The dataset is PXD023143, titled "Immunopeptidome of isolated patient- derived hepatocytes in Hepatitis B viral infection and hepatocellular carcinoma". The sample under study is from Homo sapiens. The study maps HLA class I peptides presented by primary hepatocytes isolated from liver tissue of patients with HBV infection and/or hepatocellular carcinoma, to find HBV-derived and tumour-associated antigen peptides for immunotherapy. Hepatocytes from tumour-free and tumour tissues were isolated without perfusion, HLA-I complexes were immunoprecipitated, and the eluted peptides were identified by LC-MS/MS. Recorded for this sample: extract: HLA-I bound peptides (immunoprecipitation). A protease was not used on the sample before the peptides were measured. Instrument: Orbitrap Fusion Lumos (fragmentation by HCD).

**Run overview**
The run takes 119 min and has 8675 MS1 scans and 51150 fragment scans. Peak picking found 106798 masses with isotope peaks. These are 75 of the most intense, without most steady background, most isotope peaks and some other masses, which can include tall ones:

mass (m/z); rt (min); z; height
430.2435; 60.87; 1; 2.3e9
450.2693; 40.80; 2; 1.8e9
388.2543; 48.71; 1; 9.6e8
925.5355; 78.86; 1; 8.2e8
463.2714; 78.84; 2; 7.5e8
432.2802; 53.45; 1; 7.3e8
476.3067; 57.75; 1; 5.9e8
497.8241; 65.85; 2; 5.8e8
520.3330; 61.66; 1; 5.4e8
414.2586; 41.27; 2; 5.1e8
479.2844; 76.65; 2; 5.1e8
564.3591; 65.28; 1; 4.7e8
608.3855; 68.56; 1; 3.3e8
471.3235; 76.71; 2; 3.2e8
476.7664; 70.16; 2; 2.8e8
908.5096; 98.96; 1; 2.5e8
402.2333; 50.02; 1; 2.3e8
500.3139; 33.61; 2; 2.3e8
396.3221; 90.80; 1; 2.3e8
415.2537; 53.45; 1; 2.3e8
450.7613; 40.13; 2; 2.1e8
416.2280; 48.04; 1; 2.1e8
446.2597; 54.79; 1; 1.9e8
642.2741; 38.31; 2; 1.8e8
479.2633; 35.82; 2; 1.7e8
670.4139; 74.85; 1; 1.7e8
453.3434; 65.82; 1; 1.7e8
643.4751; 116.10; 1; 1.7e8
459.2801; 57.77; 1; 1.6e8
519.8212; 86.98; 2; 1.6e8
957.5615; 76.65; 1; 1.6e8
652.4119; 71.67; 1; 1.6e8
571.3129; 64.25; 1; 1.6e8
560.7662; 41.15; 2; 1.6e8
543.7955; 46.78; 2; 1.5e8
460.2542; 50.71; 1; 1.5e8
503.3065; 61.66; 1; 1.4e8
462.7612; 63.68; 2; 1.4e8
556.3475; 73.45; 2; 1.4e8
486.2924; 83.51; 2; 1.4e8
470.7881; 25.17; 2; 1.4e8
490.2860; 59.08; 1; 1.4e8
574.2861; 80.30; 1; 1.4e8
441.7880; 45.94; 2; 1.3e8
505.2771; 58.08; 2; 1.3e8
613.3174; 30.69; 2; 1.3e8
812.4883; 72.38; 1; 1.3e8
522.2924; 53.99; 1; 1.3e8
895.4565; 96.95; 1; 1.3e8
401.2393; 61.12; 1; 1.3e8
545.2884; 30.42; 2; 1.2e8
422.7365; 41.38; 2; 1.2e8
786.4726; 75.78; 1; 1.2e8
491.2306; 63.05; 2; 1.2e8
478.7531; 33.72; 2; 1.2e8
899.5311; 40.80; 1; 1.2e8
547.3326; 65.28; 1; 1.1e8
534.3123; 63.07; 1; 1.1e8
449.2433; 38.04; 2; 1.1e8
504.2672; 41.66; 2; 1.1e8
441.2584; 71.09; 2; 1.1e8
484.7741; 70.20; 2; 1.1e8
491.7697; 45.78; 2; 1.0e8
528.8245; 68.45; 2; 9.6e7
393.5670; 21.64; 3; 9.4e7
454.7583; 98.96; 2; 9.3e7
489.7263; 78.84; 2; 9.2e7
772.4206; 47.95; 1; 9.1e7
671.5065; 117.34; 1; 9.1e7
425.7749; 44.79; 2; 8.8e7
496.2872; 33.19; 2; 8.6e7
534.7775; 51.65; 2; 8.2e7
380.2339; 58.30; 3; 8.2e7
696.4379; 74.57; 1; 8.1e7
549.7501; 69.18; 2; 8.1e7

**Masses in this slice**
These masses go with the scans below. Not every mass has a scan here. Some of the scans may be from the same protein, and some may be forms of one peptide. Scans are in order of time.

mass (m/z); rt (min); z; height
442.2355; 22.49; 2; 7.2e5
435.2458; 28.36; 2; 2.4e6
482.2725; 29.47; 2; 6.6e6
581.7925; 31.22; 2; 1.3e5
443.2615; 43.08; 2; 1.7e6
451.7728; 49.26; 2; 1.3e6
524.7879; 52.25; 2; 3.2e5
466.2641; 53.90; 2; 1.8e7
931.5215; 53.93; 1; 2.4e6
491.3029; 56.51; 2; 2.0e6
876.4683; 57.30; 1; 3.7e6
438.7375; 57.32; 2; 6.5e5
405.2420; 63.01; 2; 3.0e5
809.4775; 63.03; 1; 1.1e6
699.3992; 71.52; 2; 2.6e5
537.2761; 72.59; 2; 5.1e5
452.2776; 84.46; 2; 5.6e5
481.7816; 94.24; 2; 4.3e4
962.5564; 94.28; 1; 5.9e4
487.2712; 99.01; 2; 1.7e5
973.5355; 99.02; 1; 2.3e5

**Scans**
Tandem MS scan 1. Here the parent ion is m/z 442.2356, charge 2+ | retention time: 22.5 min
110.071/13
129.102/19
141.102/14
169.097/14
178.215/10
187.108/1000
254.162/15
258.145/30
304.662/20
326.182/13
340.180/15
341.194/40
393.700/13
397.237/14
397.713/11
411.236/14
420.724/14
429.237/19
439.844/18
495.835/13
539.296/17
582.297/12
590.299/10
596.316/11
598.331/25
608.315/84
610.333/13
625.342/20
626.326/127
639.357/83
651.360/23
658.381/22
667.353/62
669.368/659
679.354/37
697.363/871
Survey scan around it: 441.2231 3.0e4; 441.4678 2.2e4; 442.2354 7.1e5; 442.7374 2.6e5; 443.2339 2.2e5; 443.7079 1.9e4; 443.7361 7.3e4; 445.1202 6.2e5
Fragment assignments: 169.097 is y2-H2O | 187.108 is y2 | 254.162 is int. PR | 258.145 is y3 | 304.662 is b6-H2O²⁺ | 340.180 is b7-H2O²⁺ | 341.194 is b3 | 397.713 is b8²⁺ | 539.296 is b5 | 598.331 is a6 | 608.315 is b6-H2O | 610.333 is int. PRPTSA | 626.326 is b6 | 669.368 is a7 | 679.354 is b7-H2O | 697.363 is b7
Shortlist:
1. SPRPTSAPA	99%

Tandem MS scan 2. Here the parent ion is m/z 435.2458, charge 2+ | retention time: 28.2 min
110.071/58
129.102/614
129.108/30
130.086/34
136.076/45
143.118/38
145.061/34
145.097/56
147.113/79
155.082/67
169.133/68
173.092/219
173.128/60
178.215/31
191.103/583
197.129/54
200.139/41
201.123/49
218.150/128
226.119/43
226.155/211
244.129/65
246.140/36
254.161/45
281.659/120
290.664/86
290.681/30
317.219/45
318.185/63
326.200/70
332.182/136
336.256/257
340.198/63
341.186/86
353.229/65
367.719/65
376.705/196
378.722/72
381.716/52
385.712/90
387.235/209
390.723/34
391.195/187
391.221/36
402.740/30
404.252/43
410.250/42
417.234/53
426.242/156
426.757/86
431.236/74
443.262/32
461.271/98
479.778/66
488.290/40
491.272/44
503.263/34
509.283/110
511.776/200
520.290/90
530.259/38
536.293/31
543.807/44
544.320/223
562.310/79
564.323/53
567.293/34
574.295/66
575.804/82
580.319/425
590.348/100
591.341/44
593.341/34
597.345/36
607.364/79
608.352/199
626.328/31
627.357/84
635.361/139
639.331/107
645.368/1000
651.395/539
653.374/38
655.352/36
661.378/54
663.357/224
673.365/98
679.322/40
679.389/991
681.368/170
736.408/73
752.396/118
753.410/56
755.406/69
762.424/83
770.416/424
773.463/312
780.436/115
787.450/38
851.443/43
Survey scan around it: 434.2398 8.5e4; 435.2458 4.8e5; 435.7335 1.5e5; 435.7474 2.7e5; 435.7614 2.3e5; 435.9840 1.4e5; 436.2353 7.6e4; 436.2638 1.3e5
Fragment assignments: 169.133 is a2 | 173.092 is y2-H2O | 191.103 is y2 | 197.129 is b2 | 244.129 is y3-H2O | 340.198 is b7²⁺ | 353.229 is b3 | 376.705 is y8-H2O²⁺ | 381.716 is b8-H2O²⁺ | 385.712 is y8²⁺ | 390.723 is b8²⁺ | 410.250 is b4 | 426.242 is p-H2O²⁺ | 509.283 is int. PRGPT | 580.319 is int. PRGPTA | 608.352 is b6 | 651.395 is a7 | 655.352 is y7-H2O | 661.378 is b7-H2O | 673.365 is y7 | 679.389 is b7 | 762.424 is b8-H2O | 770.416 is y8 | 780.436 is b8
Shortlist:
1. VPRGPTATA	99%

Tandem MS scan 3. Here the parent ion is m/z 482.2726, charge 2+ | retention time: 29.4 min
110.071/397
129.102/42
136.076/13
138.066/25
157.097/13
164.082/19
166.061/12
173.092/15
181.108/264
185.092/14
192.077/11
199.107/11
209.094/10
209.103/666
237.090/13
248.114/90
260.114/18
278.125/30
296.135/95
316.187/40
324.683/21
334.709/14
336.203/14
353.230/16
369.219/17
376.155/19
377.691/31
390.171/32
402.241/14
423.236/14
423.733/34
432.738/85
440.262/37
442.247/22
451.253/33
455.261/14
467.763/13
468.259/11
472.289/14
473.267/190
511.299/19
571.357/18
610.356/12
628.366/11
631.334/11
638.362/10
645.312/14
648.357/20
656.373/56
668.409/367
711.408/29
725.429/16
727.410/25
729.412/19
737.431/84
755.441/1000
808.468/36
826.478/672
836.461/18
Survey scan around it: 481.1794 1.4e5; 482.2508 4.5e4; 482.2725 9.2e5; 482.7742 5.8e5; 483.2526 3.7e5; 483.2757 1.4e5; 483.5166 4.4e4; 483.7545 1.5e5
Fragment assignments: 110.071 is imm H | 138.066 is y1-H2O | 181.108 is a2 | 209.103 is b2 | 278.125 is b3-H2O | 296.135 is b3 | 334.709 is y6²⁺ | 369.219 is y7-H2O²⁺ | 473.267 is p-H2O²⁺ | 638.362 is b6 | 668.409 is y6 | 737.431 is y7-H2O | 755.441 is y7 | 808.468 is b8 | 826.478 is y8
Shortlist:
1. HASTLKGLH	99%

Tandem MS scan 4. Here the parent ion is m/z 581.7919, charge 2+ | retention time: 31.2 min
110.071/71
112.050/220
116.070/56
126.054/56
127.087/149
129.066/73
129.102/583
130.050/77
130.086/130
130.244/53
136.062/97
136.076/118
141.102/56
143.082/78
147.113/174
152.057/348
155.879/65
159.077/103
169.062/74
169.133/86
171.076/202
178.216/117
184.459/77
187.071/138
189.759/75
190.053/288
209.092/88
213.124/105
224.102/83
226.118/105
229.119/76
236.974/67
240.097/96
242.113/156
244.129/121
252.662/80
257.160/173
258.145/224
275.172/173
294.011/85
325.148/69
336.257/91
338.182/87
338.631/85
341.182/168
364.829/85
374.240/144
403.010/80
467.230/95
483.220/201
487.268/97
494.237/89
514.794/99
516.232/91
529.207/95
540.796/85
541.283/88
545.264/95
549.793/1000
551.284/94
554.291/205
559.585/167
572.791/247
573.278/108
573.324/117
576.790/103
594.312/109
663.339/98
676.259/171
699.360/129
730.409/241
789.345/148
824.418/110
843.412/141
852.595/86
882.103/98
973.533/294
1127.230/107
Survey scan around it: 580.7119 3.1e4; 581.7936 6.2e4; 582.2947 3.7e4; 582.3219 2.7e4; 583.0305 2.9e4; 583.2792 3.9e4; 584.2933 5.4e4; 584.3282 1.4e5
Fragment assignments: 129.102 is y1-H2O | 130.086 is y1-NH3 | 147.113 is y1 | 190.053 is b1 | 257.160 is y2-H2O | 258.145 is y2-NH3 | 275.172 is y2 | 338.631 is b5²⁺ | 374.240 is y3 | 483.220 is b4-CH4SO | 487.268 is y8²⁺ | 529.207 is b4-H2O | 549.793 is p-CH4SO²⁺ | 572.791 is p-H2O²⁺ | 573.278 is p-NH3²⁺ | 676.259 is b5 | 730.409 is y6 | 789.345 is b6 | 824.418 is b7-CH4SO | 973.533 is y8
Shortlist:
1. [Acetyl]-M[Oxidation]DKNELVQK	95%

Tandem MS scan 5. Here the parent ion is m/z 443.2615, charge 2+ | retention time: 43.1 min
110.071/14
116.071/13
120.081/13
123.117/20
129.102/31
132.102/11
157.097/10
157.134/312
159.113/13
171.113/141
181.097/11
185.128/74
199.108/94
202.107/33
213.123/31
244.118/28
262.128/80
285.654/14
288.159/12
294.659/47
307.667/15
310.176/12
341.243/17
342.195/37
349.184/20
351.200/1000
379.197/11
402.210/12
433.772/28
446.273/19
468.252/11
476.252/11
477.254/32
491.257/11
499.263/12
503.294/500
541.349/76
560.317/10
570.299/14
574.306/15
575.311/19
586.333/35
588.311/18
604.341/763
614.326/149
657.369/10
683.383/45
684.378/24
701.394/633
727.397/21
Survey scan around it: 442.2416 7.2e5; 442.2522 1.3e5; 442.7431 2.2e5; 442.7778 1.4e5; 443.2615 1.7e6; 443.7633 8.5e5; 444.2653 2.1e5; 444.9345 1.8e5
Fragment assignments: 132.102 is y1 | 157.134 is a2 | 171.113 is int. PT-CO | 181.097 is int. PT-H2O | 185.128 is b2 | 199.108 is int. PT | 342.195 is b7²⁺ | 351.200 is y7²⁺ | 402.210 is int. TGSR | 446.273 is y4 | 499.263 is int. PTGSR | 503.294 is y5 | 570.299 is int. PTGSRA | 586.333 is y6-H2O | 604.341 is y6 | 683.383 is b7 | 701.394 is y7
Shortlist:
1. ALPTGSRAL	99%

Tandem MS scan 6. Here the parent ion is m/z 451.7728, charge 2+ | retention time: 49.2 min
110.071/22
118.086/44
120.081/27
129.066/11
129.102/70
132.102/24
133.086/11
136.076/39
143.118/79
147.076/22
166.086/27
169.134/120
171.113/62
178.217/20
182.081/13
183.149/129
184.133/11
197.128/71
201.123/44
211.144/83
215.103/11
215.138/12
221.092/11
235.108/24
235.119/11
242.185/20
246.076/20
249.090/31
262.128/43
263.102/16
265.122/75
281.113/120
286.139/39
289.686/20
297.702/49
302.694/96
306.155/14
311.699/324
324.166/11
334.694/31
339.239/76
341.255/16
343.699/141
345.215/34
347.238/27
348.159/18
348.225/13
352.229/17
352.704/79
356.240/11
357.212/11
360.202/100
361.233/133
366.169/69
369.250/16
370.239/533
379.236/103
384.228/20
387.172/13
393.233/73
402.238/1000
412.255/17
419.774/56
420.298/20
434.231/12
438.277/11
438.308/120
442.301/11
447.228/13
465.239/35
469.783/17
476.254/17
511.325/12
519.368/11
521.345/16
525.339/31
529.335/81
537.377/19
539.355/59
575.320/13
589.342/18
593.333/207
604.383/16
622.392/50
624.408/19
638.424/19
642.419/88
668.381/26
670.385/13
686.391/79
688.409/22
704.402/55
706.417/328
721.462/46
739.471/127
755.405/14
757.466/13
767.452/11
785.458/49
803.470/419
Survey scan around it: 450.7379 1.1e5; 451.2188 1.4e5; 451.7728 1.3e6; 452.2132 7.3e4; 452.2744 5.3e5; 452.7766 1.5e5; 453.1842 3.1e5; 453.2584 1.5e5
Fragment assignments: 118.086 is y1 | 169.134 is a2 | 197.128 is b2 | 201.123 is y2-CH4SO | 211.144 is b4-NH3²⁺ | 242.185 is int. LK | 249.090 is int. TM[Oxidation] | 265.122 is y2 | 339.239 is int. PLK | 341.255 is int. LKV | 348.159 is y3-H2O | 366.169 is y3 | 370.239 is y7-CH4SO²⁺ | 384.228 is b7-H2O²⁺ | 393.233 is b7²⁺ | 402.238 is y7²⁺ | 419.774 is p-CH4SO²⁺ | 420.298 is b4-H2O | 438.308 is b4 | 442.301 is int. LKVT | 447.228 is y4-H2O | 465.239 is y4 | 476.254 is int. KVTM[Oxidation] | 519.368 is b5-H2O | 529.335 is y5-CH4SO | 537.377 is b5 | 539.355 is int. PLKVT | 575.320 is y5-H2O | 593.333 is y5 | 638.424 is b6 | 642.419 is y6-CH4SO | 686.391 is int. PLKVTM[Oxidation] | 688.409 is y6-H2O | 706.417 is y6 | 721.462 is b7-CH4SO | 739.471 is y7-CH4SO | 757.466 is a7 | 767.452 is b7-H2O | 785.458 is b7 | 803.470 is y7
Shortlist:
1. VPLKVTM[Oxidation]V	99%

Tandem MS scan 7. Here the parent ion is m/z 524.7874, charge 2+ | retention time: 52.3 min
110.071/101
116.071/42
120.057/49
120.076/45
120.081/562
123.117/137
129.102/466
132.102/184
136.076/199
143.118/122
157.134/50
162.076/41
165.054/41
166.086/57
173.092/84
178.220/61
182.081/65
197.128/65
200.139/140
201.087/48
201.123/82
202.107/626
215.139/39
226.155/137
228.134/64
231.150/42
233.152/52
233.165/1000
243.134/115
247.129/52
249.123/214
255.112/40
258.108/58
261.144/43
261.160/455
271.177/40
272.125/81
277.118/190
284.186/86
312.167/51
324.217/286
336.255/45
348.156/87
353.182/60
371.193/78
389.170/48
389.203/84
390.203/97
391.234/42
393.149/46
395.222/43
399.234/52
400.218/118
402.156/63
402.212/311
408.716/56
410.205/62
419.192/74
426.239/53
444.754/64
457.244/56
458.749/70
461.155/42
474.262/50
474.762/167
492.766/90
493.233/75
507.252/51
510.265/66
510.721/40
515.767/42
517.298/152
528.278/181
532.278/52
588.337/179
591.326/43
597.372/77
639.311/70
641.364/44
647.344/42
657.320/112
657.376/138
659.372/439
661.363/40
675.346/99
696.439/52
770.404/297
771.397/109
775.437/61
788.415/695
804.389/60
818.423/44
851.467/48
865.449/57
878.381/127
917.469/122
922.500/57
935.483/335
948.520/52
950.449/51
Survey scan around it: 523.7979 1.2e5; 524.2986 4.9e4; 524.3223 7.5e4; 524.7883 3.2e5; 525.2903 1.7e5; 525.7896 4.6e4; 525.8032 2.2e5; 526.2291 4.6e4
Fragment assignments: 120.081 is imm F | 132.102 is y1 | 173.092 is int. EA-CO | 200.139 is int. AK | 201.087 is int. EA | 233.165 is a2 | 243.134 is y2-H2O | 249.123 is int. FE-CO | 258.108 is int. QE | 261.144 is y2 | 261.160 is b2 | 271.177 is int. AAK | 272.125 is int. EAA | 277.118 is int. FE | 348.156 is int. FEA | 371.193 is y3-H2O | 389.203 is y3 | 390.203 is b3 | 399.234 is int. AAKQ | 400.218 is int. EAAK | 419.192 is int. FEAA | 457.244 is int. AKQE | 517.298 is y4 | 532.278 is b5 | 588.337 is y5 | 641.364 is y6-H2O | 659.372 is y6 | 771.397 is b7-NH3 | 917.469 is b8 | 935.483 is y8
Shortlist:
1. IFEAAKQEL	99%

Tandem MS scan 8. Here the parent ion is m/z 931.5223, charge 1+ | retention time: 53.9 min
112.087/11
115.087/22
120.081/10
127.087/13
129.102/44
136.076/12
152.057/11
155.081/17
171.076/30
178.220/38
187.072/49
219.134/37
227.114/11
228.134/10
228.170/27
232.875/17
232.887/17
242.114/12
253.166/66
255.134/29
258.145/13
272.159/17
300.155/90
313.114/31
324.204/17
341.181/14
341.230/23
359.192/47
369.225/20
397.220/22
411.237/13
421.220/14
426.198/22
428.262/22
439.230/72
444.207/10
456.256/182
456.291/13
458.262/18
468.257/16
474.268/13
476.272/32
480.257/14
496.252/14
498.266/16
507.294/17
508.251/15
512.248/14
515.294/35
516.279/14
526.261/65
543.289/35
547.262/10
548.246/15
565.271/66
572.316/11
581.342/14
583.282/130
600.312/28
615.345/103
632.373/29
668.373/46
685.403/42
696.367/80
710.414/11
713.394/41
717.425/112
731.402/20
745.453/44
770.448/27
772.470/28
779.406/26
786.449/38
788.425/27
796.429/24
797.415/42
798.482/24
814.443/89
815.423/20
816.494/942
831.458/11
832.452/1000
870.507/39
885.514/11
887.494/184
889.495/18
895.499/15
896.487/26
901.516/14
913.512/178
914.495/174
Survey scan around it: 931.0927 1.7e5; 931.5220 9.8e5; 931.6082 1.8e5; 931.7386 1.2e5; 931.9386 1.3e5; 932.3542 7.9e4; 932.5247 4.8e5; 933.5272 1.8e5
Fragment assignments: 112.087 is imm R-NH3 | 187.072 is b2 | 219.134 is y2 | 258.145 is int. SGL | 272.159 is a3 | 300.155 is b3 | 341.230 is int. ALR | 359.192 is int. SGLT | 428.262 is a4 | 439.230 is b4-NH3 | 456.256 is b4 | 458.262 is y5-H2O | 476.272 is y5 | 515.294 is a5 | 526.261 is b5-NH3 | 543.289 is b5 | 572.316 is a6 | 583.282 is b6-NH3 | 600.312 is b6 | 615.345 is y6-NH3 | 632.373 is y6 | 685.403 is a7 | 696.367 is b7-NH3 | 713.394 is b7 | 745.453 is y7 | 786.449 is a8 | 796.429 is b8-H2O | 797.415 is b8-NH3 | 798.482 is y8-H2O | 814.443 is b8 | 816.494 is y8 | 913.512 is p-H2O | 914.495 is p-NH3
Shortlist:
1. DALRSGLTV	99%

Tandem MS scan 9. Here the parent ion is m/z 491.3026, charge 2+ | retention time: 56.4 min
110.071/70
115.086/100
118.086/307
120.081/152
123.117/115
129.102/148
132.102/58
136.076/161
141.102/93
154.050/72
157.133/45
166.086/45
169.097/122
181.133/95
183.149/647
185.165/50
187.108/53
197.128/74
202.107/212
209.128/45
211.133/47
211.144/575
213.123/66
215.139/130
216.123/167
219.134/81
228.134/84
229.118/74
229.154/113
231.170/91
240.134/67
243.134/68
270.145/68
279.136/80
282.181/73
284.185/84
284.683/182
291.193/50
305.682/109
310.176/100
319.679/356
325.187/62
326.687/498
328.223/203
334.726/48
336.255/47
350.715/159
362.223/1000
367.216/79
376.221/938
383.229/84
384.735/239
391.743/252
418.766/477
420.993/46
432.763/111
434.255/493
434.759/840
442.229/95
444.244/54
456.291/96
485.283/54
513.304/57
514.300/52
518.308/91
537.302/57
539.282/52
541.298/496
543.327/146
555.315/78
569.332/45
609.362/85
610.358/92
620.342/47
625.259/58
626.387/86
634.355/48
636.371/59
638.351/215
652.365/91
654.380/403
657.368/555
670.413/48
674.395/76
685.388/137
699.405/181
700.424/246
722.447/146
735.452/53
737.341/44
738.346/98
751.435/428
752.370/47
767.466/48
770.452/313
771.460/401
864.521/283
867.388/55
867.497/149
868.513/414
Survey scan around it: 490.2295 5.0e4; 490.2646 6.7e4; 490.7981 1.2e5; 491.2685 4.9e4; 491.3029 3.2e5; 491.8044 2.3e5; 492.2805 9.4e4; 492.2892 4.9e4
Fragment assignments: 118.086 is y1 | 183.149 is a2 | 211.144 is b2 | 231.170 is y2 | 328.223 is y3 | 367.216 is b7-H2O²⁺ | 376.221 is b7²⁺ | 432.763 is b8²⁺ | 434.759 is y8²⁺ | 442.229 is int. PTKD | 444.244 is int. TKDV | 537.302 is b5-H2O | 541.298 is int. PTKDV | 555.315 is b5 | 626.387 is a6 | 636.371 is b6-H2O | 638.351 is int. PTKDVP | 654.380 is b6 | 670.413 is y6 | 751.435 is b7 | 771.460 is y7 | 864.521 is b8 | 868.513 is y8
Shortlist:
1. IPTKDVPIV	95%

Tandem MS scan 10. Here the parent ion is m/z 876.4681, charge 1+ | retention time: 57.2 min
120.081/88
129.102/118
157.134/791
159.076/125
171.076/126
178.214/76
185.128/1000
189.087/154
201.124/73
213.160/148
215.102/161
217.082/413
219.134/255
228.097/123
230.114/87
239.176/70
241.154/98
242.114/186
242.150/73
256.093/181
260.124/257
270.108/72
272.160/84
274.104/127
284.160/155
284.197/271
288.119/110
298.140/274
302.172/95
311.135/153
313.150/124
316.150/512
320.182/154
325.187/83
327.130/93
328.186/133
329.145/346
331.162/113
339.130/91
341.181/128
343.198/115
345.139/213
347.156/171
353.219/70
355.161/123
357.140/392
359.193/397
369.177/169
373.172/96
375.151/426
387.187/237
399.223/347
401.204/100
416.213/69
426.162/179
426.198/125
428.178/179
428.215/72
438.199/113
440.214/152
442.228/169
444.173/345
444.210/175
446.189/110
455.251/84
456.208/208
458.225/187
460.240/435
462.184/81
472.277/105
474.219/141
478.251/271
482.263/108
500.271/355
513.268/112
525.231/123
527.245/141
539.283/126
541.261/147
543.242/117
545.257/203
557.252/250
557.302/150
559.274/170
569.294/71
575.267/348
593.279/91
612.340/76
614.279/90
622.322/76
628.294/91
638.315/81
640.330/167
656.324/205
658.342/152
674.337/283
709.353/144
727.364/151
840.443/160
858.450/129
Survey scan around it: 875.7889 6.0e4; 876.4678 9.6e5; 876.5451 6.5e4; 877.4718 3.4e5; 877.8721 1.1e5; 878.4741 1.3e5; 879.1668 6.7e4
Fragment assignments: 157.134 is a2 | 185.128 is b2 | 201.124 is y2-H2O | 219.134 is y2 | 242.114 is int. TGT-H2O | 256.093 is int. DTG-H2O | 260.124 is int. TGT | 274.104 is int. DTG | 284.197 is b3 | 298.140 is int. VDT-H2O | 302.172 is y3-H2O | 316.150 is int. VDT | 320.182 is y3 | 328.186 is int. IVD | 347.156 is int. TGTS | 359.193 is y4-H2O | 373.172 is int. VDTG | 375.151 is int. DTGT | 399.223 is b4 | 460.240 is y5-H2O | 472.277 is a5 | 478.251 is y5 | 482.263 is b5-H2O | 500.271 is b5 | 539.283 is b6-H2O | 575.267 is y6-H2O | 593.279 is y6 | 640.330 is b7-H2O | 658.342 is b7 | 674.337 is y7-H2O | 727.364 is b8-H2O | 858.450 is p-H2O
Shortlist:
1. AIVDTGTSL	99%

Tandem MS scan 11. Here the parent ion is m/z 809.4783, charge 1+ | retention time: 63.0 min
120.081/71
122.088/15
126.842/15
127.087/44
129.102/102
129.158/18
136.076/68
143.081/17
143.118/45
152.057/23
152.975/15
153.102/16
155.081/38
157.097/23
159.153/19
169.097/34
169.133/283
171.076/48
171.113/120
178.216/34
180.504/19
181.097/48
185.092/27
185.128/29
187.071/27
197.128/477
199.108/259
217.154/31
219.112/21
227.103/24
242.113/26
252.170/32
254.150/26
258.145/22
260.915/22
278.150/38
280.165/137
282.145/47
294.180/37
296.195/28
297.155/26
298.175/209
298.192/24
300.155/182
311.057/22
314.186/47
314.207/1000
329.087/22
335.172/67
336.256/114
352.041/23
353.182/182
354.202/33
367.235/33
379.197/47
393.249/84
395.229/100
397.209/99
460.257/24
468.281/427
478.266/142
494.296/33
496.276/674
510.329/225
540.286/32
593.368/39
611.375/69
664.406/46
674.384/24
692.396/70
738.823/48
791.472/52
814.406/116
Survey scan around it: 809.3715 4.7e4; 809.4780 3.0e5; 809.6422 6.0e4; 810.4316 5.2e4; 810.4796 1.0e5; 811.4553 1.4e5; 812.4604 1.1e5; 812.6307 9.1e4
Fragment assignments: 169.133 is int. PV-CO | 171.113 is a2 | 197.128 is int. PV | 199.108 is b2 | 217.154 is y2 | 280.165 is int. TPV-H2O | 294.180 is int. PVP | 296.195 is y3-H2O | 298.175 is int. TPV | 300.155 is b3 | 314.207 is y3 | 379.197 is b4-H2O | 393.249 is int. PVPV | 395.229 is int. PTPV | 397.209 is b4 | 468.281 is a5 | 478.266 is b5-H2O | 496.276 is b5 | 510.329 is y5 | 593.368 is y6-H2O | 611.375 is y6 | 664.406 is a7 | 674.384 is b7-H2O | 692.396 is b7 | 791.472 is p-H2O
Shortlist:
1. TPTPVPVV	99%

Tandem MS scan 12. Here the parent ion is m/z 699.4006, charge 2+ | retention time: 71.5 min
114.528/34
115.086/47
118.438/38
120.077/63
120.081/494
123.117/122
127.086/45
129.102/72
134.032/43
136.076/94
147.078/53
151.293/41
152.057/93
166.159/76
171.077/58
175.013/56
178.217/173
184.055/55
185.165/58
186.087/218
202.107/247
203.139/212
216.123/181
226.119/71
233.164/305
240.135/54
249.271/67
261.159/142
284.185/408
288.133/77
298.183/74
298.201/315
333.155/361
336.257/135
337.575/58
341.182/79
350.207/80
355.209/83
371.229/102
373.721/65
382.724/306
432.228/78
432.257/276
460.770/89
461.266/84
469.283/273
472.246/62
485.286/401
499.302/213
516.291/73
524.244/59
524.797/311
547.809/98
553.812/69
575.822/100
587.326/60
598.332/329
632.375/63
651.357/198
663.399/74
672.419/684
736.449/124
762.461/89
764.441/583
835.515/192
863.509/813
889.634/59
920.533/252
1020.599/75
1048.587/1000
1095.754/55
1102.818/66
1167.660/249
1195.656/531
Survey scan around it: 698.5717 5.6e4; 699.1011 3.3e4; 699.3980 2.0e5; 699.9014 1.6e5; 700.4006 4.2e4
Fragment assignments: 120.081 is imm F | 186.087 is int. GQ | 203.139 is y2 | 226.119 is int. PQ | 233.164 is int. FI-CO | 261.159 is int. FI | 333.155 is int. GQF | 350.207 is y3 | 355.209 is b3 | 373.721 is b7-H2O²⁺ | 382.724 is b7²⁺ | 432.257 is b8²⁺ | 460.770 is b9²⁺ | 524.797 is b10²⁺ | 598.332 is b11²⁺ | 651.357 is b6 | 736.449 is a7 | 764.441 is b7 | 835.515 is a8 | 863.509 is b8 | 920.533 is b9 | 1020.599 is a10 | 1048.587 is b10 | 1167.660 is a11 | 1195.656 is b11
Shortlist:
1. TPRAPQLVGQFIA	95%

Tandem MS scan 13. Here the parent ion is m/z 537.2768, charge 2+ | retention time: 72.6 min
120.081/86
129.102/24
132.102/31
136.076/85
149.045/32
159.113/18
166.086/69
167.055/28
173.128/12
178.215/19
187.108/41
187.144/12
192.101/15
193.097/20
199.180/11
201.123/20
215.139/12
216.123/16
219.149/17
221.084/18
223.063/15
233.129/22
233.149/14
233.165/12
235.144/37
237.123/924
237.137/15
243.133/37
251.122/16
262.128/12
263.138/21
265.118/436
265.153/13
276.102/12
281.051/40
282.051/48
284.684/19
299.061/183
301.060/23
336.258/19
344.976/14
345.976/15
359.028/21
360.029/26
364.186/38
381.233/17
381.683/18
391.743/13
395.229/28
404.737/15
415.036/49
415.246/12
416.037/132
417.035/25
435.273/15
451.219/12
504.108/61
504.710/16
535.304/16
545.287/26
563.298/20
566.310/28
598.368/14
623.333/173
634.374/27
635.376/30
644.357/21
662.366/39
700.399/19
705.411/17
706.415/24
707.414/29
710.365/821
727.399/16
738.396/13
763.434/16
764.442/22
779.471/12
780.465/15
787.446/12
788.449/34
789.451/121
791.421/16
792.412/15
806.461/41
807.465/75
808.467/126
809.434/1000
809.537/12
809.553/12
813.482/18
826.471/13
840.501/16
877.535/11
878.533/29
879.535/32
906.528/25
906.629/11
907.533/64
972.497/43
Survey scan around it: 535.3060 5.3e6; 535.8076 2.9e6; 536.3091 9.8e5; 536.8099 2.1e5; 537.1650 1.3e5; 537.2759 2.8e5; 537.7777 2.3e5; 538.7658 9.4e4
Fragment assignments: 120.081 is imm F | 136.076 is imm Y | 159.113 is int. VS-CO | 166.086 is y1 | 187.108 is int. VS | 235.144 is int. YV-CO | 237.123 is a2 | 263.138 is int. YV | 265.118 is b2 | 276.102 is int. SGM | 364.186 is b3 | 435.273 is y3 | 451.219 is b4 | 566.310 is y4 | 623.333 is y5 | 710.365 is y6 | 791.421 is y7-H2O | 792.412 is y7-NH3 | 809.434 is y7 | 972.497 is y8
Shortlist:
1. TYVSGMLRF	99%

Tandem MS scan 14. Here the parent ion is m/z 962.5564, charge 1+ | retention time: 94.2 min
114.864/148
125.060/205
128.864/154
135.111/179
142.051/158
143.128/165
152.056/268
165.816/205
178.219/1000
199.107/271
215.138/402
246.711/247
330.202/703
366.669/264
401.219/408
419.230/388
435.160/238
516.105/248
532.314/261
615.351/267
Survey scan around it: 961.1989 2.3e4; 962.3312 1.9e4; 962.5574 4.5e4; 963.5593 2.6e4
Fragment assignments: 215.138 is b2 | 330.202 is y3 | 401.219 is b4-H2O | 419.230 is b4 | 532.314 is b5 | 615.351 is b6-H2O
Shortlist:
1. TLFGLTPTL	99%

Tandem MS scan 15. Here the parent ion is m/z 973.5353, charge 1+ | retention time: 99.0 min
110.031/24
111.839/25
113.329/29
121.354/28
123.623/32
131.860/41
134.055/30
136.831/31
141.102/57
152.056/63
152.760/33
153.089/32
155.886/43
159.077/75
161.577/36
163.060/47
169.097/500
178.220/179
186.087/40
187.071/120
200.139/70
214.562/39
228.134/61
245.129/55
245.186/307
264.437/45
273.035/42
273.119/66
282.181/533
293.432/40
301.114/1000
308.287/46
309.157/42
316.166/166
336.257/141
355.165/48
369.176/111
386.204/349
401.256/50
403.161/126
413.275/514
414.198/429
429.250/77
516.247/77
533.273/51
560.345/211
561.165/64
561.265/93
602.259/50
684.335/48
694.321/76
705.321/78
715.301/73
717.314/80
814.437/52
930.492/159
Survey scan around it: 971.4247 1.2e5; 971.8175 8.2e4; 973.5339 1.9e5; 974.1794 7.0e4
Fragment assignments: 141.102 is int. PA-CO | 159.077 is a2 | 169.097 is int. PA | 186.087 is int. AN | 187.071 is b2 | 200.139 is int. NI-CO | 228.134 is int. NI | 245.129 is int. FP | 245.186 is y2 | 273.119 is a3 | 282.181 is int. PAL | 301.114 is b3 | 316.166 is int. FPA | 386.204 is a4 | 413.275 is y4 | 414.198 is b4 | 429.250 is int. IFPA | 533.273 is a5 | 560.345 is y5 | 561.265 is b5
Shortlist:
1. DANIFPALI	99%

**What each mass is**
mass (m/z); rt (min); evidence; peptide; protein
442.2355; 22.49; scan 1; SPRPTSAPA; EPB41
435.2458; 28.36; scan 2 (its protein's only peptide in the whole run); VPRGPTATA; HSPB8 (rests on one peptide)
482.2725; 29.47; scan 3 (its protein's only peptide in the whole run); HASTLKGLH; CCDC92 (rests on one peptide)
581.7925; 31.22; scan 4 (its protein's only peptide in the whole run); [Acetyl]-M[Oxidation]DKNELVQK; YWHAZ (rests on one peptide)
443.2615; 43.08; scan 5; ALPTGSRAL; MYCBP2
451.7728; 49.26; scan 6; VPLKVTM[Oxidation]V; PIK3C2A
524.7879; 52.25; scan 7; IFEAAKQEL; PNPLA6
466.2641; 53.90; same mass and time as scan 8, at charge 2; DALRSGLTV; PDCD4
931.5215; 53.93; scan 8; DALRSGLTV; PDCD4
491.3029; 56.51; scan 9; IPTKDVPIV; EPB41
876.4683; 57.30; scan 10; AIVDTGTSL; CTSD (or a close relative)
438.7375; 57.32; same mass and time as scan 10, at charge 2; AIVDTGTSL; CTSD (or a close relative)
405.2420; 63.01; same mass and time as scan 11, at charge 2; TPTPVPVV; U2AF2
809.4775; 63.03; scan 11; TPTPVPVV; U2AF2
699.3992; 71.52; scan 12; TPRAPQLVGQFIA; PDCD4
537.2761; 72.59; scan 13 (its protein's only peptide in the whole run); TYVSGMLRF; CHPT1 (rests on one peptide)
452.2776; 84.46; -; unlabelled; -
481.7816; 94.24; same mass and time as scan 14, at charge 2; TLFGLTPTL; SCAP
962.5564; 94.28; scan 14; TLFGLTPTL; SCAP
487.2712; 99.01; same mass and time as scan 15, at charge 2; DANIFPALI; KPNA1
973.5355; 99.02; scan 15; DANIFPALI; KPNA1

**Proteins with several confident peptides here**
- Scans 1 and 9: 2 peptides of Protein 4.1 (EPB41, P11171). These scans cover residues 555-563 and 750-758 of its 864 residues.
- Scans 8 and 12: 2 peptides of Programmed cell death protein 4 (PDCD4, Q53EL6). These scans cover residues 83-91 and 254-266 of its 469 residues.